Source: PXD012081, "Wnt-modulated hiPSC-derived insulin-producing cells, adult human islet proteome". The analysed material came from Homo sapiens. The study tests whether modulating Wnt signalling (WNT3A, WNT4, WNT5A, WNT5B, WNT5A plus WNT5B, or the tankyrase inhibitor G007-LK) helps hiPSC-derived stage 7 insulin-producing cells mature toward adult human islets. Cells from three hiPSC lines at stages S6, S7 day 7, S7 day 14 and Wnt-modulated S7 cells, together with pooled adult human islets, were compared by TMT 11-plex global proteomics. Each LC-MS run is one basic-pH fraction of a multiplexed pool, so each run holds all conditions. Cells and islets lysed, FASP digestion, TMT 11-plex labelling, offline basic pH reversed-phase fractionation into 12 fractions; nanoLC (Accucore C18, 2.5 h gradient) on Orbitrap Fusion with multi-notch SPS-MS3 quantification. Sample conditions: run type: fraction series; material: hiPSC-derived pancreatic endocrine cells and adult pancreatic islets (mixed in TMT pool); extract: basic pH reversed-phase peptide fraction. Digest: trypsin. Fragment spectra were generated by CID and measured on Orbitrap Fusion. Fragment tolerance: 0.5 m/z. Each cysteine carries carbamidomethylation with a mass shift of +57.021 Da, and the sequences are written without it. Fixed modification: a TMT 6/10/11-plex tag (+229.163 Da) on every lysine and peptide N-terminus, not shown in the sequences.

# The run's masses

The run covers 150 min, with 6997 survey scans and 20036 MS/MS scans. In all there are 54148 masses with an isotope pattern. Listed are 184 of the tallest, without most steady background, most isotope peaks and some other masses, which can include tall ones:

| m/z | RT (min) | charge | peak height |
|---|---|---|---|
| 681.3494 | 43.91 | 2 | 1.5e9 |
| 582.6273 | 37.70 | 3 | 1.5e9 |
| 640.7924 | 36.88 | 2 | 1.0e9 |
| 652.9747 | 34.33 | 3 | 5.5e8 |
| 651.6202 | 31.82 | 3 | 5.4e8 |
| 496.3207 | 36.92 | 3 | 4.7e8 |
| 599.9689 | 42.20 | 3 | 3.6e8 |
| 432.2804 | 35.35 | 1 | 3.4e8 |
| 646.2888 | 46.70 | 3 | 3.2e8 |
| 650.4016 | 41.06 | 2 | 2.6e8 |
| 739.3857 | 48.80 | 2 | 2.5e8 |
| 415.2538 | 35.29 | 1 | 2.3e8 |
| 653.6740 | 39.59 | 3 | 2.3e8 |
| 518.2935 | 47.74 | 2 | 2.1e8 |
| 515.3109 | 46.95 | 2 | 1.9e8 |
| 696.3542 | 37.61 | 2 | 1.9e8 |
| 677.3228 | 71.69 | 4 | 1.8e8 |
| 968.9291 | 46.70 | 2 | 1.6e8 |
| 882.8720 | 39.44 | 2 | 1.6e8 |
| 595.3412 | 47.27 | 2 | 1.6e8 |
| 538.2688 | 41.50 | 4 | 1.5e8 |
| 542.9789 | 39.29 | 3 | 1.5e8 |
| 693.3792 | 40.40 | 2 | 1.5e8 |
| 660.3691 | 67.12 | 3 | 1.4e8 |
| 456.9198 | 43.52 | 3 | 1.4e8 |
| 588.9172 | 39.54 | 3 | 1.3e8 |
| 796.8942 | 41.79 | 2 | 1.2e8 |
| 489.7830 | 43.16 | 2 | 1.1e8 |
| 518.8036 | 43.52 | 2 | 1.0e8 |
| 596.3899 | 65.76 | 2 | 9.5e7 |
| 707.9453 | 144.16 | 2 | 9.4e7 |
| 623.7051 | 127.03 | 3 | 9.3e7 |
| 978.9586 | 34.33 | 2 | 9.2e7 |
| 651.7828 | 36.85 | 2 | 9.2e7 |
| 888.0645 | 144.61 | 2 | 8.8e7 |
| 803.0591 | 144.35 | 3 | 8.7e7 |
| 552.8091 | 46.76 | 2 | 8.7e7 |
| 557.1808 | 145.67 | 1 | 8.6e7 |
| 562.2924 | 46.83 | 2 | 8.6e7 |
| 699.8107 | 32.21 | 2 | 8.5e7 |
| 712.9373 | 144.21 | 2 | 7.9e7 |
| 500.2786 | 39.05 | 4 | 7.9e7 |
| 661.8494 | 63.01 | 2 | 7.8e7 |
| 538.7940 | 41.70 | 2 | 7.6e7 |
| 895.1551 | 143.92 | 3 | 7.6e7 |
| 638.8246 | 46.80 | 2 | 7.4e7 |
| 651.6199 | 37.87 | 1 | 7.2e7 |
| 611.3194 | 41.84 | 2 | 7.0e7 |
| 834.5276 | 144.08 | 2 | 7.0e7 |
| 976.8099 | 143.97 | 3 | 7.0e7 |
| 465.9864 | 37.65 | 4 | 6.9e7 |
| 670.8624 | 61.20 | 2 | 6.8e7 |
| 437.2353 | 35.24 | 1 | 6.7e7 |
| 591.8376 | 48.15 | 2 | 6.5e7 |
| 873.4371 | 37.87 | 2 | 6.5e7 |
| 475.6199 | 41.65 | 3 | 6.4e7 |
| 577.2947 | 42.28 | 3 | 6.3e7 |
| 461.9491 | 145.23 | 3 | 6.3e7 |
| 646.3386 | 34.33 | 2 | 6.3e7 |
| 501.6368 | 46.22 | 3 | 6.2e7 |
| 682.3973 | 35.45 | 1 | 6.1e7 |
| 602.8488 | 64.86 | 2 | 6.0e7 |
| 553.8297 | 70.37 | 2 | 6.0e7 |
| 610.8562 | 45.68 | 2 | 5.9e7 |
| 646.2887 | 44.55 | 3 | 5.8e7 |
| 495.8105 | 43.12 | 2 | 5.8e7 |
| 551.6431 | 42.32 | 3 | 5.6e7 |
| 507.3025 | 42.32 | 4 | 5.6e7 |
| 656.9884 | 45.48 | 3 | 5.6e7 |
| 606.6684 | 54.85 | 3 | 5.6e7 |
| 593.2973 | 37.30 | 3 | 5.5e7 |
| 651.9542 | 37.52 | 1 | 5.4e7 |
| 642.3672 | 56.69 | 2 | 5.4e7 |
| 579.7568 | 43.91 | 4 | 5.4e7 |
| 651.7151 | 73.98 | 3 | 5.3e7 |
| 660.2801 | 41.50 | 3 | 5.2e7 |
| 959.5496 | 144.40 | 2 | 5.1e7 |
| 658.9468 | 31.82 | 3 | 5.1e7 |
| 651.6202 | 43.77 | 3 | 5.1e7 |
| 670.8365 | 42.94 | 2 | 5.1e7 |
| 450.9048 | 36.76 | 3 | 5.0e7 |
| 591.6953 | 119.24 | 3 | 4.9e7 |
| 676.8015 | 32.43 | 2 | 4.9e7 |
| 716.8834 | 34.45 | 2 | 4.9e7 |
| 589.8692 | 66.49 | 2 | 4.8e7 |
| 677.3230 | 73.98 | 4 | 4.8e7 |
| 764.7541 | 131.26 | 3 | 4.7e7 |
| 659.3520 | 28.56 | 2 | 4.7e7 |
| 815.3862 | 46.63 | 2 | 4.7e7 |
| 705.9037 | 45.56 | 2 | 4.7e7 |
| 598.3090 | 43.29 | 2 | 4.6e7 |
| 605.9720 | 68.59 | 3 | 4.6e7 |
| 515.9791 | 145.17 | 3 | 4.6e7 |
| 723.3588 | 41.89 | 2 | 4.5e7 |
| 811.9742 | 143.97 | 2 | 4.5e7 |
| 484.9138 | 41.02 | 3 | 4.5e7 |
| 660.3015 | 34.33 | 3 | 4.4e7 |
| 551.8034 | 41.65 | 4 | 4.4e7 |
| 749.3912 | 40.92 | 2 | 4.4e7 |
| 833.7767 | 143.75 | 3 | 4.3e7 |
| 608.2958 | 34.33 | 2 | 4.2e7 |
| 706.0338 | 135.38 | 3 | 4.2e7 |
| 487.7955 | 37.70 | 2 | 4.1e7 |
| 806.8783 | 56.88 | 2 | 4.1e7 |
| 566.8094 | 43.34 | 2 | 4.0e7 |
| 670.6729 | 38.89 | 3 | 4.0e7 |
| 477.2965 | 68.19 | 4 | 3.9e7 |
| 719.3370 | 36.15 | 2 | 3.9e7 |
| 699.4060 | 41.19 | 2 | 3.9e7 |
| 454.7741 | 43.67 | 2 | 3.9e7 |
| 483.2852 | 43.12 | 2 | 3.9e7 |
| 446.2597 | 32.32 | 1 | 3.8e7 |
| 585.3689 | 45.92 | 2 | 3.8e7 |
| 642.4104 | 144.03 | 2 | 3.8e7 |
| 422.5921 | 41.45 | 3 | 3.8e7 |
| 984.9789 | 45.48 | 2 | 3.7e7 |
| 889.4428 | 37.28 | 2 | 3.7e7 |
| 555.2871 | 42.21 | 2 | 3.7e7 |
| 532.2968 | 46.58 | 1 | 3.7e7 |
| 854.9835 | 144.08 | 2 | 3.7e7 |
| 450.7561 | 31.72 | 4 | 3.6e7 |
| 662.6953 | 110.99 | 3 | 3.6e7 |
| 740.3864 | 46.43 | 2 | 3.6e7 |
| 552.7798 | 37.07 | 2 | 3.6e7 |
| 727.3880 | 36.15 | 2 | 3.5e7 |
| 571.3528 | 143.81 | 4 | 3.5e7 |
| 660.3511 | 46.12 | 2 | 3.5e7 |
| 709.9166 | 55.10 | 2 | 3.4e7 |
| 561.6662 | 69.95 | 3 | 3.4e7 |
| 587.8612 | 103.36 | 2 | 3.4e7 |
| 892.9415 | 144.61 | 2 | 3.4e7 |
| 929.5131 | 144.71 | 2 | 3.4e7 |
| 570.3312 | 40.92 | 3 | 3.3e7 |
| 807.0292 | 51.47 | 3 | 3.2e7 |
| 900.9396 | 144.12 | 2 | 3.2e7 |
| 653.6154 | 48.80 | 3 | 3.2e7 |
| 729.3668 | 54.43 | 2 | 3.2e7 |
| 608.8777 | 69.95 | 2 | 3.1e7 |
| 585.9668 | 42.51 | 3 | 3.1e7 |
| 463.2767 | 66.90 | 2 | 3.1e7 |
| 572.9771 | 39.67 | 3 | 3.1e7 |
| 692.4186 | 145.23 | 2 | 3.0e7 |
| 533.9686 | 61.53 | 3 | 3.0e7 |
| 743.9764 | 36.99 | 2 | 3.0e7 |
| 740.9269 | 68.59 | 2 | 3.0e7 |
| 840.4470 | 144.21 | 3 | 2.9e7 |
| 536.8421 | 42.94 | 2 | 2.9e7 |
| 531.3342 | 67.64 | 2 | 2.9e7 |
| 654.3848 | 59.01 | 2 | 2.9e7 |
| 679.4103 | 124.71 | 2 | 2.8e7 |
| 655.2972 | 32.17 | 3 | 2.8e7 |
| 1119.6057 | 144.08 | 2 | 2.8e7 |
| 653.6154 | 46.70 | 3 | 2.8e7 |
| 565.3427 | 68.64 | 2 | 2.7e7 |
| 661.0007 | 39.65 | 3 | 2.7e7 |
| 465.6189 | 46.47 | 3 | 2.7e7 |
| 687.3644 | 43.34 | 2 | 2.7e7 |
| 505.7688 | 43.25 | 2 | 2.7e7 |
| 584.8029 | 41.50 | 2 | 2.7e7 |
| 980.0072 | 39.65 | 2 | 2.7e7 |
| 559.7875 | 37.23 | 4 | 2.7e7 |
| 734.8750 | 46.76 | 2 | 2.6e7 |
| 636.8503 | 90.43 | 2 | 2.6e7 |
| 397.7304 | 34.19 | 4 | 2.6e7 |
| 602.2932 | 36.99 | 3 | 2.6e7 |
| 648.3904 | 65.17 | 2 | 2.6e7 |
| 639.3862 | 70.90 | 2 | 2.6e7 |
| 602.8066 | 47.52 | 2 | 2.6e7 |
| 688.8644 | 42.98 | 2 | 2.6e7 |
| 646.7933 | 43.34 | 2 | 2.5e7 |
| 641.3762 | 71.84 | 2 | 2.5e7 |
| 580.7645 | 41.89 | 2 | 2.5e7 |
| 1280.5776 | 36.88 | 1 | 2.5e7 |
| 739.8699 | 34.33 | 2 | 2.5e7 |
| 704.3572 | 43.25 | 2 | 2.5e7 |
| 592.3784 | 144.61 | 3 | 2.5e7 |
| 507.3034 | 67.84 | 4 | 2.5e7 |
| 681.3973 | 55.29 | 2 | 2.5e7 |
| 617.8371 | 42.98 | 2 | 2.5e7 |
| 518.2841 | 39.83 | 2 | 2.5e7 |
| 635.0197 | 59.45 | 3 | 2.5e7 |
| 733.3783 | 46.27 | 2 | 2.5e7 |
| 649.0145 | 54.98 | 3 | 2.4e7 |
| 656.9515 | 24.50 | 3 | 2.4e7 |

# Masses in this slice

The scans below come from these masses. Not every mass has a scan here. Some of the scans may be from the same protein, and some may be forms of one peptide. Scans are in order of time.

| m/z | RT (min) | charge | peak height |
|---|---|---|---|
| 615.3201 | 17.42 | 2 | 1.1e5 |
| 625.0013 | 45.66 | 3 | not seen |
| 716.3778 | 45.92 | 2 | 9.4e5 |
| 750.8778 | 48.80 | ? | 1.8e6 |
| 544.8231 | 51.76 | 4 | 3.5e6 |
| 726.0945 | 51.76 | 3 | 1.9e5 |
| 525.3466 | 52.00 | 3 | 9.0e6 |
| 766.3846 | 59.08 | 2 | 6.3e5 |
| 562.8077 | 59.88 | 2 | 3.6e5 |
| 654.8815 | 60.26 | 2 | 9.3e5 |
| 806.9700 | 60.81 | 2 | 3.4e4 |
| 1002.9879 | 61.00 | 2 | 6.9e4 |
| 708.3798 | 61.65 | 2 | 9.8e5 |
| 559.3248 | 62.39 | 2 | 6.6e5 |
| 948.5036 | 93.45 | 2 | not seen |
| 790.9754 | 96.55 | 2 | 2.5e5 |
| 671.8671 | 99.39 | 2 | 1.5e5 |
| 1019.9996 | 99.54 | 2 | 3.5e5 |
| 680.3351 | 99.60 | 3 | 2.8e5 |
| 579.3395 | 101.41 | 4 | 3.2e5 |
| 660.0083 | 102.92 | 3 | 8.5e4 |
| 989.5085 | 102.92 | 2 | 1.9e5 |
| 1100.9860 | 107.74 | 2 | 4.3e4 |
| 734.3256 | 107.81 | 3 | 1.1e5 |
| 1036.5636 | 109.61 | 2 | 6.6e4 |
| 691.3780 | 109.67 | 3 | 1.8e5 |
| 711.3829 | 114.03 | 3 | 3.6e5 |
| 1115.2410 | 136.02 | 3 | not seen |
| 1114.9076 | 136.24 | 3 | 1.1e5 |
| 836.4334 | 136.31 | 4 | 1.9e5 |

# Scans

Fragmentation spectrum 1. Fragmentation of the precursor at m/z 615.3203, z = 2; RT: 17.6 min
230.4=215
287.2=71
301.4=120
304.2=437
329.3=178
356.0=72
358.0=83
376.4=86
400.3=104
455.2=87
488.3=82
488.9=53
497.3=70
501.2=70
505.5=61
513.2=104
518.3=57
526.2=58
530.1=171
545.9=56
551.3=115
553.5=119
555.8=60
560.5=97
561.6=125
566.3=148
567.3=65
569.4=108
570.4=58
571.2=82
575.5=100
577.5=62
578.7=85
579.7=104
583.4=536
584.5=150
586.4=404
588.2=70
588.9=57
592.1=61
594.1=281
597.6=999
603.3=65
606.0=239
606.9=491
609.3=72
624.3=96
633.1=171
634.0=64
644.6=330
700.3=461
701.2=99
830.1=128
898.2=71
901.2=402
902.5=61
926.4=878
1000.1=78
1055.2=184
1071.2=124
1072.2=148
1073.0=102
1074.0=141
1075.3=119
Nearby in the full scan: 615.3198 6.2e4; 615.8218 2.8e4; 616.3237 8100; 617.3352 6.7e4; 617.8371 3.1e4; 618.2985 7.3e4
Peptide: VAGENPEER - 99%
Annotation: 304.2 [y2] | 530.1 [y4] | 644.6 [y5] | 830.1 [y7] | 901.2 [y8] | 329.3 [b1] | 400.3 [b2] | 586.4 [b4] | 700.3 [b5] | 926.4 [b7] | 287.2 [y2-NH3] | 513.2 [y4-NH3] | 301.4 [a1] | 701.2 [b5 isotope]

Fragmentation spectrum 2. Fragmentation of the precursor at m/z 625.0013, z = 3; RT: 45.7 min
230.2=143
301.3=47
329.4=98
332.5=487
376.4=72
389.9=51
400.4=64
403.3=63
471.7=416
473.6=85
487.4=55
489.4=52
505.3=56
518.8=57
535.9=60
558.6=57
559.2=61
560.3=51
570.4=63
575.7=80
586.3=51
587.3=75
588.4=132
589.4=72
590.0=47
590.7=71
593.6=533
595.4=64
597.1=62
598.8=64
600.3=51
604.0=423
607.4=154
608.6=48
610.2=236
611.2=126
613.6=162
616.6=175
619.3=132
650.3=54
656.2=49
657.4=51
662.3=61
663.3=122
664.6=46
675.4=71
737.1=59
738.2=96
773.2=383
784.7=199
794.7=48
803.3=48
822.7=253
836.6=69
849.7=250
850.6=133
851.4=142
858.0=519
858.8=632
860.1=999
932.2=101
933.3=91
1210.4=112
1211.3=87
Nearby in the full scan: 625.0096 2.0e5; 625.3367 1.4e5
Peptide: VASTSQEYDKMR - 99%
Annotation: 663.3 [y3] | 332.5 [y3(2+)] | 389.9 [y4(2+)] | 471.7 [y5(2+)] | 535.9 [y6(2+)] | 773.2 [y11(2+)] | 588.4 [b4] | 675.4 [b5] | 803.3 [b6] | 932.2 [b7] | 1210.4 [b9] | 784.7 [b10(2+)] | 849.7 [b11(2+)] | 570.4 [b4-H2O] | 657.4 [b5-H2O] | 619.3 [precursor-H2O(3+)] | 1211.3 [b9 isotope]

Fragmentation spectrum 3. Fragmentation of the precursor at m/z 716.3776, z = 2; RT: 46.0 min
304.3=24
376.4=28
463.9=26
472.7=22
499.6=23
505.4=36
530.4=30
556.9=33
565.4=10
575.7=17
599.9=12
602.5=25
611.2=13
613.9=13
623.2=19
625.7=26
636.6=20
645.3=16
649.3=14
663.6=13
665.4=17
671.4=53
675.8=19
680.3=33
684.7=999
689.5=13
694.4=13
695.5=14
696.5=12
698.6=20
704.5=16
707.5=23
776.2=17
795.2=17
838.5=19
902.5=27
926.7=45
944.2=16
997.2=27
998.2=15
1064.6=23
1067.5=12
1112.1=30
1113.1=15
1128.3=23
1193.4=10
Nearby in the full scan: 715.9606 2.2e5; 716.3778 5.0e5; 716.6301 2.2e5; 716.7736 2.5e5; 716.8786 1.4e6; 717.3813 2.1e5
Peptide: AM[+15.9949]LQVNPEER - 90%
Annotation: 304.3 [y2] | 530.4 [y4] | 902.5 [b6] | 671.4 [b4-H2O] | 707.5 [precursor-H2O(2+)]

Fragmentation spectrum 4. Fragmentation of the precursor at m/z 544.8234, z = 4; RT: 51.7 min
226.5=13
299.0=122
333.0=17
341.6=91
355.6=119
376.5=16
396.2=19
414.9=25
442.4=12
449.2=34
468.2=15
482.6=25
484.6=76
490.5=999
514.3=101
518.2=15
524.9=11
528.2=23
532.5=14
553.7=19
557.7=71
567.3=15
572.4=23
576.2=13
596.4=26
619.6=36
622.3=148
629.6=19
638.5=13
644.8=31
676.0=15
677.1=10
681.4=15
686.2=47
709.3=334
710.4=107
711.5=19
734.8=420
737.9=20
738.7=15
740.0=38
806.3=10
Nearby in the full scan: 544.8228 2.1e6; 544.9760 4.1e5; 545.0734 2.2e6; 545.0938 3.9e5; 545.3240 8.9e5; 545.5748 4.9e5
Peptide: DHNIPQESPKPVK - 99%
Annotation: 572.4 [y3] | 514.3 [y5(2+)] | 557.7 [y6(2+)] | 622.3 [y7(2+)] | 686.2 [y8(2+)] | 734.8 [y9(2+)] | 596.4 [b3] | 299.0 [b3(2+)] | 709.3 [b4] | 355.6 [b4(2+)] | 710.4 [b4 isotope]

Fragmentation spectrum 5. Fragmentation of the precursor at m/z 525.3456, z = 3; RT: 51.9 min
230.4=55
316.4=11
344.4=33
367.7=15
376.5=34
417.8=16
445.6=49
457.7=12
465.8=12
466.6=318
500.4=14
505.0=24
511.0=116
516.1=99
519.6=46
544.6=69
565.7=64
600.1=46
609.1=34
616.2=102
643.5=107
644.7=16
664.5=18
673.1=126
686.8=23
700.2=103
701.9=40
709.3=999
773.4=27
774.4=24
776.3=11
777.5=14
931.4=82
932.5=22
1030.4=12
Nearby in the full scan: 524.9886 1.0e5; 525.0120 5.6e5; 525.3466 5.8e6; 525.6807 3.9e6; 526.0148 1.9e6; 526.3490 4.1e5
Peptide: NTVVPTKK - 99%
Annotation: 376.5 [y1] | 466.6 [y4(2+)] | 516.1 [y5(2+)] | 565.7 [y6(2+)] | 616.2 [y7(2+)] | 344.4 [b1] | 445.6 [b2] | 544.6 [b3] | 643.5 [b4] | 600.1 [b7(2+)] | 519.6 [precursor-H2O(3+)] | 644.7 [b4 isotope]

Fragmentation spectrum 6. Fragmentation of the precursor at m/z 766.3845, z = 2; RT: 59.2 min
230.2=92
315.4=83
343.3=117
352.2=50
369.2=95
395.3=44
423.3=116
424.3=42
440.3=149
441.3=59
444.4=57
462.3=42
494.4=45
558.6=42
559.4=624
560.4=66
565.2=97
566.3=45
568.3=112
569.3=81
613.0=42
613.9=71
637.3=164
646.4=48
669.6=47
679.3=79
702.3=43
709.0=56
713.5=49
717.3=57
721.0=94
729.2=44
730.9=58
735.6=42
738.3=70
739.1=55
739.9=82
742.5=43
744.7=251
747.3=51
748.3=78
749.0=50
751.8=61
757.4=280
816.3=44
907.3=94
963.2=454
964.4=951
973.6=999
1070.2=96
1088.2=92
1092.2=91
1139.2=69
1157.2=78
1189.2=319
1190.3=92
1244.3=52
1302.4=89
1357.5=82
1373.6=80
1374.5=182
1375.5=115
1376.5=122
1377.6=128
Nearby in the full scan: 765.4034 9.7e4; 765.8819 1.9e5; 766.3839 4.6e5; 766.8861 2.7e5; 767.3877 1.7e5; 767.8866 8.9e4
Peptide: ITDSTCYSLSR - 99%
Annotation: 462.3 [y4] | 973.6 [y8] | 1088.2 [y9] | 1189.2 [y10] | 343.3 [b1] | 559.4 [b3] | 747.3 [b5] | 907.3 [b6] | 1157.2 [b8] | 1357.5 [b10] | 729.2 [b5-H2O] | 1070.2 [b7 or y9-H2O] | 757.4 [precursor-H2O(2+)] | 560.4 [b3 isotope] | 1190.3 [y10 isotope]

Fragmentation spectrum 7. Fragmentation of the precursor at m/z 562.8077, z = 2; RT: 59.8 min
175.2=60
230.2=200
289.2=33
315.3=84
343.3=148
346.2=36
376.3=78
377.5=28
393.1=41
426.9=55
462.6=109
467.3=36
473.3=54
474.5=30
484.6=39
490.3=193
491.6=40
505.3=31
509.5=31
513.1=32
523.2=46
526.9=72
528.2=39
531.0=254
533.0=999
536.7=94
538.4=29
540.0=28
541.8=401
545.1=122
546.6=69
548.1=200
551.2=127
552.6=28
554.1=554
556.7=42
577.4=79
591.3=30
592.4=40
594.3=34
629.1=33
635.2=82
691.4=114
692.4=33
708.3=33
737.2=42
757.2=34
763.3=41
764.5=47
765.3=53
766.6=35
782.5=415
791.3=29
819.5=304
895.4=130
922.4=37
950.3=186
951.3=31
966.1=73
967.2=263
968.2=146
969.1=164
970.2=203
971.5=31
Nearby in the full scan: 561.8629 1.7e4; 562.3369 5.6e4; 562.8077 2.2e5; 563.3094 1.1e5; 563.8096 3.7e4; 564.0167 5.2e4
Peptide: LFSNQMR - 99%
Annotation: 175.2 [y1] | 548.1 [y4] | 635.2 [y5] | 782.5 [y6] | 343.3 [b1] | 490.3 [b2] | 577.4 [b3] | 691.4 [b4] | 819.5 [b5] | 950.3 [b6] | 289.2 [y2-NH3] | 764.5 [y6-H2O] | 765.3 [y6-NH3] | 315.3 [a1] | 554.1 [precursor-H2O(2+)] | 692.4 [b4 isotope] | 951.3 [b6 isotope]

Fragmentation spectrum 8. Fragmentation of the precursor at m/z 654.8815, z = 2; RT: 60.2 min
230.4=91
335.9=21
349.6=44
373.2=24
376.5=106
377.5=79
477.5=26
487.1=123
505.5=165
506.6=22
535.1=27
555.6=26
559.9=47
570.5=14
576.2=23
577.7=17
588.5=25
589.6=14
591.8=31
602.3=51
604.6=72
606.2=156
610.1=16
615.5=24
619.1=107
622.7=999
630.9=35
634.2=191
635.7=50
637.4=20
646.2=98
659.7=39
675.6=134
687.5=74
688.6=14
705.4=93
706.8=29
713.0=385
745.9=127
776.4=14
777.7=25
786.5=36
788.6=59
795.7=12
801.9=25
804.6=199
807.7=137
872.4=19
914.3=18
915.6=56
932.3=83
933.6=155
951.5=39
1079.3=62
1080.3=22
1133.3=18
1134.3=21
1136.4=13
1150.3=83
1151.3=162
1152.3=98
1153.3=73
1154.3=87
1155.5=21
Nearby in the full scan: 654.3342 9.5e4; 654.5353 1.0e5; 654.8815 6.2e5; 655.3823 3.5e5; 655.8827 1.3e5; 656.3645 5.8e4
Peptide: FQEAVEK - 99%
Annotation: 376.5 [y1] | 604.6 [y3] | 675.6 [y4] | 705.4 [b4] | 933.6 [b6] | 687.5 [b4-H2O] | 477.5 [a2] | 606.2 [a3] | 505.5 [y2 or b2] | 804.6 [y5 or b5] | 646.2 [precursor-H2O(2+)]

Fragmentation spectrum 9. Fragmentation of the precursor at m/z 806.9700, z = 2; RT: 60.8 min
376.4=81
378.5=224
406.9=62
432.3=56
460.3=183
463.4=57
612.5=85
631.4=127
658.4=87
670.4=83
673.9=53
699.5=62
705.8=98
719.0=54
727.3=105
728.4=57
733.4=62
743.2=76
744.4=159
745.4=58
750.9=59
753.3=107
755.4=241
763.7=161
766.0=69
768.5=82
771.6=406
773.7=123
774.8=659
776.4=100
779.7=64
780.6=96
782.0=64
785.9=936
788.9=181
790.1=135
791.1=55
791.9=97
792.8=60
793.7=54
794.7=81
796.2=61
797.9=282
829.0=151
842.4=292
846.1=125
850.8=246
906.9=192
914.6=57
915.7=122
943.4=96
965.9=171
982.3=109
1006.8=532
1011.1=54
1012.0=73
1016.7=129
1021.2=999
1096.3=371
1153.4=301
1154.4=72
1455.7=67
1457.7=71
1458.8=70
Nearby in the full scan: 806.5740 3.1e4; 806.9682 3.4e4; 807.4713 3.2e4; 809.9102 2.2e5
Peptide: TEPLTPNPASK - 99%
Annotation: 376.4 [y1] | 463.4 [y2] | 631.4 [y4] | 842.4 [y6] | 943.4 [y7] | 1153.4 [y9] | 460.3 [b2] | 670.4 [b4] | 771.6 [b5] | 727.3 [y5-H2O] | 753.3 [b5-H2O] | 432.3 [a2] | 797.9 [precursor-H2O(2+)] | 1154.4 [y9 isotope]

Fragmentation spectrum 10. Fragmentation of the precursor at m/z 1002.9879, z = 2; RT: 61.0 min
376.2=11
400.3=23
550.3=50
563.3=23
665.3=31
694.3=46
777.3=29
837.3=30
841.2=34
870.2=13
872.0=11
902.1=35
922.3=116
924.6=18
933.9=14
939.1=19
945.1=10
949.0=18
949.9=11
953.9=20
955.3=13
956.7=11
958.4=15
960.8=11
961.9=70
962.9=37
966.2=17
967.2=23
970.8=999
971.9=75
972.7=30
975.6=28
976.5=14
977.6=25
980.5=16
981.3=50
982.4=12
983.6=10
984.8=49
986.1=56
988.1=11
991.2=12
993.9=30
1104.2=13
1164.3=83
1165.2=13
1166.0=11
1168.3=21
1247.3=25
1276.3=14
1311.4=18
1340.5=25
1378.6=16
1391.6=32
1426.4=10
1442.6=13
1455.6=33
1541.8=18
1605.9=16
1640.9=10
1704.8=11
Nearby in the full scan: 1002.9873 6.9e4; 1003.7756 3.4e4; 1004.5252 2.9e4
Peptide: AVYMM[+15.9949]PTEGDDSSK - 95%
Annotation: 550.3 [y3] | 665.3 [y4] | 837.3 [y6] | 1164.3 [y9] | 400.3 [b2] | 563.3 [b3] | 694.3 [b4] | 841.2 [b5] | 1340.5 [b10] | 1455.6 [b11] | 993.9 [precursor-H2O(2+)] | 1165.2 [y9 isotope]

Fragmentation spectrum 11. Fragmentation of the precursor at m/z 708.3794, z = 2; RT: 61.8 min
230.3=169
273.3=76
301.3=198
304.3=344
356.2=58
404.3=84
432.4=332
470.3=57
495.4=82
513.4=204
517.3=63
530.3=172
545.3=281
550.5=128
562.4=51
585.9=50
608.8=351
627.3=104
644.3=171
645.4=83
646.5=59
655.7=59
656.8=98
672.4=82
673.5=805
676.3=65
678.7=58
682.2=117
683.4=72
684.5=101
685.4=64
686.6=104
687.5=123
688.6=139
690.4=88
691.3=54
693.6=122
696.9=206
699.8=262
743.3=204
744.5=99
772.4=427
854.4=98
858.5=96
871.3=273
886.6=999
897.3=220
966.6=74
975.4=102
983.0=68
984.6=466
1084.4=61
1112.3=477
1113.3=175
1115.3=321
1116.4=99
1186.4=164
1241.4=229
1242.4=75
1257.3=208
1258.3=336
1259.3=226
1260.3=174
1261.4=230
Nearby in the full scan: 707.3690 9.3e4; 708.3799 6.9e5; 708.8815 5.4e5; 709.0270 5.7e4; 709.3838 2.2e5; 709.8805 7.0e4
Compared with scan 3, this peptide measures about 16.00 Da lighter. The peaks in common include scan 3's y2 and y4. Moved by the same mass: scan 3's b6 to 886.6.
Peptide: AMLQVNPEER - 99%
Annotation: 304.3 [y2] | 530.3 [y4] | 644.3 [y5] | 743.3 [y6] | 871.3 [y7] | 984.6 [y8] | 1115.3 [y9] | 301.3 [b1] | 432.4 [b2] | 545.3 [b3] | 673.5 [b4] | 772.4 [b5] | 886.6 [b6] | 627.3 [y5-NH3] | 854.4 [y7-NH3] | 273.3 [a1] | 404.3 [a2] | 517.3 [a3] | 1116.4 [y9 isotope]

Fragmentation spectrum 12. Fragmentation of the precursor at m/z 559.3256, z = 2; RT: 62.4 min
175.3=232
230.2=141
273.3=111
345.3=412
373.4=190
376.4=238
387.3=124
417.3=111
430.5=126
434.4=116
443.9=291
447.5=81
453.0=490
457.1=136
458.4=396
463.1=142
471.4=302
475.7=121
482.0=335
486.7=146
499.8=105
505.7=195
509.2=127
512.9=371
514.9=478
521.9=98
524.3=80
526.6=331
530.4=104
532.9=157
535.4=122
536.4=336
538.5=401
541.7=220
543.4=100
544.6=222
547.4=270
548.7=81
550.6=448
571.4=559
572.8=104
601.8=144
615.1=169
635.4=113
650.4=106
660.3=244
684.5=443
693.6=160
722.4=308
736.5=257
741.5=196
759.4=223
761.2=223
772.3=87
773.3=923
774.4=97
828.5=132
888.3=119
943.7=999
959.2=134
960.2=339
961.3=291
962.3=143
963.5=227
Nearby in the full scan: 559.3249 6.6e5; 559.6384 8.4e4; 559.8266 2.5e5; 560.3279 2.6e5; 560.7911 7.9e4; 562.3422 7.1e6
Peptide: DLILGSDR - 99%
Annotation: 175.3 [y1] | 434.4 [y4] | 547.4 [y5] | 387.3 [y7(2+)] | 345.3 [b1] | 458.4 [b2] | 571.4 [b3] | 684.5 [b4] | 828.5 [b6] | 943.7 [b7] | 417.3 [y4-NH3] | 530.4 [y5-NH3] | 543.4 [a3] | 550.6 [precursor-H2O(2+)]

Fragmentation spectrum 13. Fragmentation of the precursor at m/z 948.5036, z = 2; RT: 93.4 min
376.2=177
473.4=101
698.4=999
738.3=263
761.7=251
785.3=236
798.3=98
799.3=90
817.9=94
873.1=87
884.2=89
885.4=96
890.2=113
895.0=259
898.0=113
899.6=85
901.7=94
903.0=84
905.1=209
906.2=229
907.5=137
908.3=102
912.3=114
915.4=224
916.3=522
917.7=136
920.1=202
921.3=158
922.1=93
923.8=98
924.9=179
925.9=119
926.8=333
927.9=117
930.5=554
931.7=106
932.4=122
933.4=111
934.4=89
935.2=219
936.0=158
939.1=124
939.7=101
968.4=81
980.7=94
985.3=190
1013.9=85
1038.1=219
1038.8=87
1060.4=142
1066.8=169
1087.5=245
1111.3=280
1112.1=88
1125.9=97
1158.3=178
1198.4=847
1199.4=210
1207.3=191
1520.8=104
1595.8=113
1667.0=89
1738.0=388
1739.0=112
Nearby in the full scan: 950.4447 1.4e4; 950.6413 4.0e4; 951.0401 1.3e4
Peptide: no peptide assigned

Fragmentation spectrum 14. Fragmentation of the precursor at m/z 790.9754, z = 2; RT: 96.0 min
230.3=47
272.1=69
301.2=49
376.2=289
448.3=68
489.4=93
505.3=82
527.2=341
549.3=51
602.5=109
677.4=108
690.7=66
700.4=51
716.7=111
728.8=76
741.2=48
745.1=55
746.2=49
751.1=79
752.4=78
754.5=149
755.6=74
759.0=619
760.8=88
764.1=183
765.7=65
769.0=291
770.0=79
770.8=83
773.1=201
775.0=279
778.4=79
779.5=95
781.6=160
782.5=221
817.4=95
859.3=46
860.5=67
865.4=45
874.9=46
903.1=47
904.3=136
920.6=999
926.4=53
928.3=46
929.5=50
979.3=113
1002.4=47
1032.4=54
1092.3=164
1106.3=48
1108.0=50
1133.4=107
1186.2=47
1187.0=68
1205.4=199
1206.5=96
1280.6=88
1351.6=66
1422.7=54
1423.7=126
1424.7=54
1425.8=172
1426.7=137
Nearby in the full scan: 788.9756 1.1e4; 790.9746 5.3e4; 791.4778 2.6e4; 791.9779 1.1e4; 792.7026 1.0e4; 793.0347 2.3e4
Peptide: AFTQSTNLIK - 99%
Annotation: 376.2 [y1] | 489.4 [y2] | 817.4 [y5] | 904.3 [y6] | 1032.4 [y7] | 1133.4 [y8] | 1280.6 [y9] | 301.2 [b1] | 448.3 [b2] | 549.3 [b3] | 677.4 [b4] | 764.1 [b5] | 865.4 [b6] | 979.3 [b7] | 1092.3 [b8] | 1205.4 [b9] | 781.6 [precursor-H2O(2+)] | 1206.5 [b9 isotope]

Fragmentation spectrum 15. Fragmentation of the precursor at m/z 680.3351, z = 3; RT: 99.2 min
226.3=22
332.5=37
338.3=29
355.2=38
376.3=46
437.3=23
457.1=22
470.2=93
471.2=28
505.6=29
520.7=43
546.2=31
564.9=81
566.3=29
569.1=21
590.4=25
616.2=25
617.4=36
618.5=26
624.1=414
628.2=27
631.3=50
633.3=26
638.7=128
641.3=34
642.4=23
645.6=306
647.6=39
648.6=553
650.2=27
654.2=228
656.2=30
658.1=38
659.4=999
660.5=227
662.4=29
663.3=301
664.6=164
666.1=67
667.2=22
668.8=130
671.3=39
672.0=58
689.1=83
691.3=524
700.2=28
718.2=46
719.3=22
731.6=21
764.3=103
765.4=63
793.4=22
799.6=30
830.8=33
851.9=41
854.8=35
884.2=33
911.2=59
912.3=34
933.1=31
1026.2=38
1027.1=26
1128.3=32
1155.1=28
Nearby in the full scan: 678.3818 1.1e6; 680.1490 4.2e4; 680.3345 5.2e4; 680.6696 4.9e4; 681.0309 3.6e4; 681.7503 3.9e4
Peptide: NDSIPQEDFTPEVYR - 99%
Annotation: 437.3 [y3] | 566.3 [y4] | 663.3 [y5] | 764.3 [y6] | 911.2 [y7] | 691.3 [y11(2+)] | 546.2 [b3] | 659.4 [b4] | 564.9 [b8(2+)] | 638.7 [b9(2+)] | 689.1 [b10(2+)] | 641.3 [b4-H2O] | 660.5 [b4 isotope] | 765.4 [y6 isotope] | 912.3 [y7 isotope]

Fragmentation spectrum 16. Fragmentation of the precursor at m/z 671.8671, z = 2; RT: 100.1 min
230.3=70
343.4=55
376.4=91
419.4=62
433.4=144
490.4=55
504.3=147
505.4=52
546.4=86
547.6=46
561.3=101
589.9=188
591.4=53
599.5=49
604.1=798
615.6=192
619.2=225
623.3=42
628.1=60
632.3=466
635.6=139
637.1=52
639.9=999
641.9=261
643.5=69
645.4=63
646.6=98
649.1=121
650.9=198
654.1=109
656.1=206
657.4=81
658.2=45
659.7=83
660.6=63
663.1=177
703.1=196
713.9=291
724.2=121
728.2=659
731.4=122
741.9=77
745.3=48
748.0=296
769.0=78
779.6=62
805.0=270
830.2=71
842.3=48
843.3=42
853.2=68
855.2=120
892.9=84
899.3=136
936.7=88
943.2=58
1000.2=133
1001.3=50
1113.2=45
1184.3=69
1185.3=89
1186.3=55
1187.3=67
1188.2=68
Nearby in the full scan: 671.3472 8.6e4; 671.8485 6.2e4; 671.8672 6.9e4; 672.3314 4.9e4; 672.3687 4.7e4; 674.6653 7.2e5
Peptide: LFECMGK - 90%
Annotation: 433.4 [y2] | 724.2 [y4] | 853.2 [y5] | 1000.2 [y6] | 619.2 [b3] | 591.4 [a3] | 663.1 [precursor-H2O(2+)] | 1001.3 [y6 isotope]

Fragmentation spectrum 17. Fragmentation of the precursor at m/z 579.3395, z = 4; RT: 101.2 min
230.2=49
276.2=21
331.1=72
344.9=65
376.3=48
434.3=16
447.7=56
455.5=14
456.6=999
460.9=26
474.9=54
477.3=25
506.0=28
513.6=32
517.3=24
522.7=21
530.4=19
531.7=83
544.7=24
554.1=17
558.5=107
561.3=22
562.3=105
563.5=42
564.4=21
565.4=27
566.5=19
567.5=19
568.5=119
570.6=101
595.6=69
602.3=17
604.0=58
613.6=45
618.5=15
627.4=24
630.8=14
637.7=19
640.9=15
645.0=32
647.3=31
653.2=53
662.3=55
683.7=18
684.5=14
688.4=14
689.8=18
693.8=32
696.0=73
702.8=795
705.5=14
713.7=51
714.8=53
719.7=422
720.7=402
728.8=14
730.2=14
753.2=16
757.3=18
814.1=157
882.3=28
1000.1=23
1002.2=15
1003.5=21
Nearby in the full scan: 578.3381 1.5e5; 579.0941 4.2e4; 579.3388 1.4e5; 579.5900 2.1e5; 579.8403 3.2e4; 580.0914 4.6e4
Peptide: TKPYIQVDIGGGQTK with a sodium ion in place of a proton (+21.982 Da) (unlocalised) - 90%
Annotation: 376.3 [y1] | 477.3 [y2] | 719.7 [y5] | 627.4 [y10(2+)] | 814.1 [y13(2+)] | 331.1 [b1] | 474.9 [b4(2+)] | 531.7 [b5(2+)] | 645.0 [b7(2+)] | 713.7 [b8(2+)]

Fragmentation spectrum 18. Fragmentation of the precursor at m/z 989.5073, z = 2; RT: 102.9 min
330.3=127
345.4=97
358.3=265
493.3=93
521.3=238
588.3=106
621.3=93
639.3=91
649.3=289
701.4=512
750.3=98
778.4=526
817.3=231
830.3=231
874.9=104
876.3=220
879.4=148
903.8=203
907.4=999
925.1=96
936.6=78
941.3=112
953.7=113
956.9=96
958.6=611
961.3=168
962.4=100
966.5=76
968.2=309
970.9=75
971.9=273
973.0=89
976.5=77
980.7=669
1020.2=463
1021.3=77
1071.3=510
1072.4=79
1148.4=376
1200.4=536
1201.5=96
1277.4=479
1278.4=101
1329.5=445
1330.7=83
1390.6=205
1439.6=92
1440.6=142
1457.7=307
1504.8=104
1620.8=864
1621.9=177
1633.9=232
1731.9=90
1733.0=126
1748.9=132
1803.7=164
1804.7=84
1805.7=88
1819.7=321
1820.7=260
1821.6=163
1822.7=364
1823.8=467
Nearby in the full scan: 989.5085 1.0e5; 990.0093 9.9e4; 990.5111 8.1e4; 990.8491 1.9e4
Peptide: QYQEEIQELNEVAR - 99%
Annotation: 345.4 [y3] | 588.3 [y5] | 701.4 [y6] | 830.3 [y7] | 958.6 [y8] | 1071.3 [y9] | 1200.4 [y10] | 1329.5 [y11] | 1457.7 [y12] | 1620.8 [y13] | 358.3 [b1] | 521.3 [b2] | 649.3 [b3] | 778.4 [b4] | 907.4 [b5] | 1020.2 [b6] | 1148.4 [b7] | 1277.4 [b8] | 1390.6 [b9] | 1504.8 [b10] | 1633.9 [b11] | 1733.0 [b12] | 1803.7 [b13] | 1439.6 [y12-H2O] | 1440.6 [y12-NH3] | 330.3 [a1] | 493.3 [a2] | 621.3 [a3] | 750.3 [a4] | 879.4 [a5] | 980.7 [precursor-H2O(2+)] | 1021.3 [b6 isotope] | 1072.4 [y9 isotope] | 1201.5 [y10 isotope] | 1278.4 [b8 isotope] | 1621.9 [y13 isotope] | 1804.7 [b13 isotope]

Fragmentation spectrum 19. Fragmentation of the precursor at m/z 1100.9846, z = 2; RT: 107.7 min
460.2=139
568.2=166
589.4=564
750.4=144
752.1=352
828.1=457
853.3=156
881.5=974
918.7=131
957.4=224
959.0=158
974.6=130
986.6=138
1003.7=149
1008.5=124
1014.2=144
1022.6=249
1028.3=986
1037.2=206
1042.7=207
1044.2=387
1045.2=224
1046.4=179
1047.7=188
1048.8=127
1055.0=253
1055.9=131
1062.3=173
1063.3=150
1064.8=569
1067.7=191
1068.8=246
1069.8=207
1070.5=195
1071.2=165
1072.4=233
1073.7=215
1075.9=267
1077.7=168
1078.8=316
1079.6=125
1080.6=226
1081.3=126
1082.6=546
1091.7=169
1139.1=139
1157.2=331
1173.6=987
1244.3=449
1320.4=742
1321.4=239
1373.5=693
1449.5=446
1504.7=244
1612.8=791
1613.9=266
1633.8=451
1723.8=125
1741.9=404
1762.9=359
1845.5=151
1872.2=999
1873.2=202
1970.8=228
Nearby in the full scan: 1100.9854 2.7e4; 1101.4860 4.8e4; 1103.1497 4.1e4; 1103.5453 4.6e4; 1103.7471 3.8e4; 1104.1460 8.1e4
Peptide: VMEYEYEAEMEETYR - 99%
Annotation: 568.2 [y4] | 828.1 [y6] | 957.4 [y7] | 1028.3 [y8] | 1157.2 [y9] | 1320.4 [y10] | 1449.5 [y11] | 1612.8 [y12] | 1741.9 [y13] | 460.2 [b2] | 589.4 [b3] | 752.1 [b4] | 881.5 [b5] | 1044.2 [b6] | 1173.6 [b7] | 1244.3 [b8] | 1373.5 [b9] | 1504.7 [b10] | 1633.8 [b11] | 1762.9 [b12] | 853.3 [a5] | 1045.2 [b6 isotope] | 1321.4 [y10 isotope] | 1613.9 [y12 isotope]

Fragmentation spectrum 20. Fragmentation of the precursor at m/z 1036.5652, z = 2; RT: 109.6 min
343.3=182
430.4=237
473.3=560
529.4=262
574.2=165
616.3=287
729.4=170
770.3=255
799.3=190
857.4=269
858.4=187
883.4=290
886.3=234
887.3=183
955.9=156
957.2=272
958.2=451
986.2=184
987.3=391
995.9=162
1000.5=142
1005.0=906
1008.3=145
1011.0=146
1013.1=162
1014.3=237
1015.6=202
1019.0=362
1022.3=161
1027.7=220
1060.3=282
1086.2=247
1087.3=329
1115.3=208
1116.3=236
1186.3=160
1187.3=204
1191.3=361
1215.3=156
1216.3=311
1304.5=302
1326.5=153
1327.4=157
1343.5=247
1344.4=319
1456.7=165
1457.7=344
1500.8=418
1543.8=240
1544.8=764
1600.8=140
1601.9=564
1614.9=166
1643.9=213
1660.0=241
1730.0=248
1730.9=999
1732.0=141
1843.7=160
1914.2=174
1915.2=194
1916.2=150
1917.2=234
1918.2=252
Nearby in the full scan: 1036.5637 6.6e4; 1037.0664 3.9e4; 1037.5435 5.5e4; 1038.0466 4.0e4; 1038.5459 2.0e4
Peptide: ISVSLQEEASGGSLAAPAR - 99%
Annotation: 799.3 [y9] | 886.3 [y10] | 957.2 [y11] | 1343.5 [y14] | 1456.7 [y15] | 1543.8 [y16] | 430.4 [b2] | 529.4 [b3] | 616.3 [b4] | 729.4 [b5] | 857.4 [b6] | 1115.3 [b8] | 1457.7 [b13-NH3] | 343.3 [b1 or y3] | 1730.0 [b16 or y18] | 1027.7 [precursor-H2O(2+)] | 858.4 [b6 isotope]

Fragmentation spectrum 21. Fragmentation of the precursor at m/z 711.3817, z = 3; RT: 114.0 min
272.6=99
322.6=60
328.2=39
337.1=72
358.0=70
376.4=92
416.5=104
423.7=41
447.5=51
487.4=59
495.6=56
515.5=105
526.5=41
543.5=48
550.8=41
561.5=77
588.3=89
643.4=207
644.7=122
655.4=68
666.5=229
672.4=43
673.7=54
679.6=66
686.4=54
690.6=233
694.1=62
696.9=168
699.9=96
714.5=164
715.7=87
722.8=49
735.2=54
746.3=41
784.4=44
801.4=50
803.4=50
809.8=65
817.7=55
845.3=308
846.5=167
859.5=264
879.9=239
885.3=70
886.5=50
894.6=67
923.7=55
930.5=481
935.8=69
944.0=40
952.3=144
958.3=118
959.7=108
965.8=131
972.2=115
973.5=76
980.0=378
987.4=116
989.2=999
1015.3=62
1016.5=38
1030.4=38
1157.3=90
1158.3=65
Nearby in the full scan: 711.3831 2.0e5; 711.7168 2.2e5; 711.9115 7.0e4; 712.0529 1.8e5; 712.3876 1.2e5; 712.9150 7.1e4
Peptide: GEVQAMLGQSTEELRVR - 99%
Annotation: 543.5 [y4] | 272.6 [y4(2+)] | 672.4 [y5] | 588.3 [y10(2+)] | 644.7 [y11(2+)] | 809.8 [y14(2+)] | 923.7 [y16(2+)] | 416.5 [b2] | 515.5 [b3] | 643.4 [b4] | 714.5 [b5] | 845.3 [b6] | 666.5 [b11(2+)] | 930.5 [b15(2+)] | 526.5 [y4-NH3] | 487.4 [a3]

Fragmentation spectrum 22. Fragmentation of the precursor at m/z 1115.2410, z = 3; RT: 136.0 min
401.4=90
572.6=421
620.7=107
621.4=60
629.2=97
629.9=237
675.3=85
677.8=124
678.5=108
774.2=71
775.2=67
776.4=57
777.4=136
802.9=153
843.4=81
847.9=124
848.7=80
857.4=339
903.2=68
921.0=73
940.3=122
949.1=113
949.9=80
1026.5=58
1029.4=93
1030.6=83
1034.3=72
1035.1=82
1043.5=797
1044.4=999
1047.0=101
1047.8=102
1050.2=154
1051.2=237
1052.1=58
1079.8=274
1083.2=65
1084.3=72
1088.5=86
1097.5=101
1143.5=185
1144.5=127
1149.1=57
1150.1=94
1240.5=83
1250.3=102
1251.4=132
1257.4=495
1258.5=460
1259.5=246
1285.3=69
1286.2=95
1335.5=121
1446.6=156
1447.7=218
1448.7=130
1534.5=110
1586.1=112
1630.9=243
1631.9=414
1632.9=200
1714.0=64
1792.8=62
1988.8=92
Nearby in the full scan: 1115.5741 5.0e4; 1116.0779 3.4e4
Peptide: VKDINDNPPTCPSPVTVFEVQENER at M+1 - 95%
Annotation: 774.2 [y6] | 903.2 [y7] | 1050.2 [y8] | 1250.3 [y10] | 1446.6 [y12] | 1988.8 [y17] | 1043.5 [y18(2+)] | 401.4 [b3(2+)] | 1143.5 [b6] | 572.6 [b6(2+)] | 1257.4 [b7] | 629.2 [b7(2+)] | 677.8 [b8(2+)] | 857.4 [b11(2+)] | 949.1 [b13(2+)] | 1047.0 [b15(2+)] | 1097.5 [b16(2+)] | 1285.3 [b19(2+)] | 1034.3 [y18-H2O(2+)] | 1240.5 [b7-NH3] | 1792.8 [b12-NH3] | 1088.5 [b16-H2O(2+)] | 675.3 [y5 or y11(2+)] | 940.3 [b13-NH3(2+) or b13-H2O(2+)] | 1144.5 [b6 isotope] | 1258.5 [b7 isotope]

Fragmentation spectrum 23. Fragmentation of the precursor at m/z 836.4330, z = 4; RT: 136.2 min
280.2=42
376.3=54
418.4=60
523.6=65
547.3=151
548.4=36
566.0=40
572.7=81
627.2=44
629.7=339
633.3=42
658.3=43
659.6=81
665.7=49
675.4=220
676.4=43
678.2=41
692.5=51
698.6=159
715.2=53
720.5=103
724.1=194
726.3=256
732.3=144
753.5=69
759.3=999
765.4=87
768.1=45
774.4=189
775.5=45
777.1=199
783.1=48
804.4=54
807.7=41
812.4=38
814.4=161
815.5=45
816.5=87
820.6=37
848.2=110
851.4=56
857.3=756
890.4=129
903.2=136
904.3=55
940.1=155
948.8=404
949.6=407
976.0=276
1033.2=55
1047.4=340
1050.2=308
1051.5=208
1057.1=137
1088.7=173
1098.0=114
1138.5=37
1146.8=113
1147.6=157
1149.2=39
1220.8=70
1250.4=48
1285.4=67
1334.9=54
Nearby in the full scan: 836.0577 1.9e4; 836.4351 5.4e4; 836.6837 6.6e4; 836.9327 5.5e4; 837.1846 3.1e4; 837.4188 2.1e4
Peptide: VKDINDNPPTCPSPVTVFEVQENER - 99%
Annotation: 418.4 [y3] | 547.3 [y4] | 675.4 [y5] | 774.4 [y6] | 903.2 [y7] | 1050.2 [y8] | 724.1 [y12(2+)] | 572.7 [b6(2+)] | 629.7 [b7(2+)] | 678.2 [b8(2+)] | 726.3 [b9(2+)] | 777.1 [b10(2+)] | 857.3 [b11(2+)] | 948.8 [b13(2+)] | 1047.4 [b15(2+)] | 1098.0 [b16(2+)] | 1220.8 [b18(2+)] | 1285.4 [b19(2+)] | 1334.9 [b20(2+)] | 940.1 [b13-H2O(2+)] | 1088.7 [b16-H2O(2+)] | 548.4 [y4 isotope] | 676.4 [y5 isotope] | 775.5 [y6 isotope] | 904.3 [y7 isotope]

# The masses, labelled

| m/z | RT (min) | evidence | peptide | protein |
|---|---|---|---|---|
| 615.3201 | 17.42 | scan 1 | VAGENPEER | NBAS |
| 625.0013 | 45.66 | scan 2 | VASTSQEYDKMR | GAK |
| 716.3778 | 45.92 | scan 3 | AM[+15.9949]LQVNPEER | GAK |
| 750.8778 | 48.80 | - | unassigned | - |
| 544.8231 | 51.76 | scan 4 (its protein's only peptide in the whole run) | DHNIPQESPKPVK | MYH10 (or a close relative) (rests on one peptide) |
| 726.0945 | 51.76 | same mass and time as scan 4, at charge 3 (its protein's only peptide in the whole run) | DHNIPQESPKPVK | MYH10 (or a close relative) (rests on one peptide) |
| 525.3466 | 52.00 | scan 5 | NTVVPTKK | HSPA5 |
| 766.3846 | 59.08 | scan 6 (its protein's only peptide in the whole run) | ITDSTCYSLSR | FBXL2 (rests on one peptide) |
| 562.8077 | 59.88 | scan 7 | LFSNQMR | ARMC9 |
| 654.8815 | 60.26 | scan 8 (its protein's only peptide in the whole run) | FQEAVEK | MAN1B1 (rests on one peptide) |
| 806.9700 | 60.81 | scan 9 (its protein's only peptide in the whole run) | TEPLTPNPASK | CHD9 (rests on one peptide) |
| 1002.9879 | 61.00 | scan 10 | AVYMM[+15.9949]PTEGDDSSK | USP7 |
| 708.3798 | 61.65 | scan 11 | AMLQVNPEER | GAK |
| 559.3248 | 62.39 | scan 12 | DLILGSDR | ARMC9 |
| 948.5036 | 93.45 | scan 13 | unassigned | - |
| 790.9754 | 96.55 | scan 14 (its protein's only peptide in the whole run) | AFTQSTNLIK | ZNF629 (rests on one peptide) |
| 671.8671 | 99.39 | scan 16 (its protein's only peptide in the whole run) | LFECMGK | CMTR2 (rests on one peptide) |
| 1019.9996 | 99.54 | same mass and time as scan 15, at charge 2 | NDSIPQEDFTPEVYR | PLCB1 |
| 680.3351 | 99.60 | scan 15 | NDSIPQEDFTPEVYR | PLCB1 |
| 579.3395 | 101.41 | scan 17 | TKPYIQVDIGGGQTK, carrying a sodium ion in place of a proton (+21.982 Da) at an undetermined site | HSPA5 |
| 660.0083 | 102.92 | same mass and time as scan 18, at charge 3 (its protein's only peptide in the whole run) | QYQEEIQELNEVAR | FGFR1OP2 (rests on one peptide) |
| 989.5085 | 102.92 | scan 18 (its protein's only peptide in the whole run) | QYQEEIQELNEVAR | FGFR1OP2 (rests on one peptide) |
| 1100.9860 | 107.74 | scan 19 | VMEYEYEAEMEETYR | YLPM1 |
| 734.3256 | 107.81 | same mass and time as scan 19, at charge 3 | VMEYEYEAEMEETYR | YLPM1 |
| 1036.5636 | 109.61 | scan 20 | ISVSLQEEASGGSLAAPAR | PNPLA6 |
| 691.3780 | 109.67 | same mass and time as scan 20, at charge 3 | ISVSLQEEASGGSLAAPAR | PNPLA6 |
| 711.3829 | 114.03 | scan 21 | GEVQAMLGQSTEELRVR | APOE |
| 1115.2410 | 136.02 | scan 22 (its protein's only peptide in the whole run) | VKDINDNPPTCPSPVTVFEVQENER at M+1 | CDH17 (rests on one peptide) |
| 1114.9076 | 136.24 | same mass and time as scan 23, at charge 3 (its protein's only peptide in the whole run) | VKDINDNPPTCPSPVTVFEVQENER | CDH17 (rests on one peptide) |
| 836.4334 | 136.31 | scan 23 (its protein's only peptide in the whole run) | VKDINDNPPTCPSPVTVFEVQENER | CDH17 (rests on one peptide) |

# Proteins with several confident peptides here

- Scans 2, 3 and 11: 2 peptides of Cyclin-G-associated kinase (GAK, O14976). These scans cover residues 294-303 and 608-619 of its 1311 residues.
- Scans 5 and 17: 2 peptides of Endoplasmic reticulum chaperone BiP (HSPA5, P11021). These scans cover residues 124-138 and 440-447 of its 654 residues.
- Scans 7 and 12: 2 peptides of LisH domain-containing protein ARMC9 (ARMC9, Q7Z3E5). These scans cover residues 273-279 and 324-331 of its 818 residues.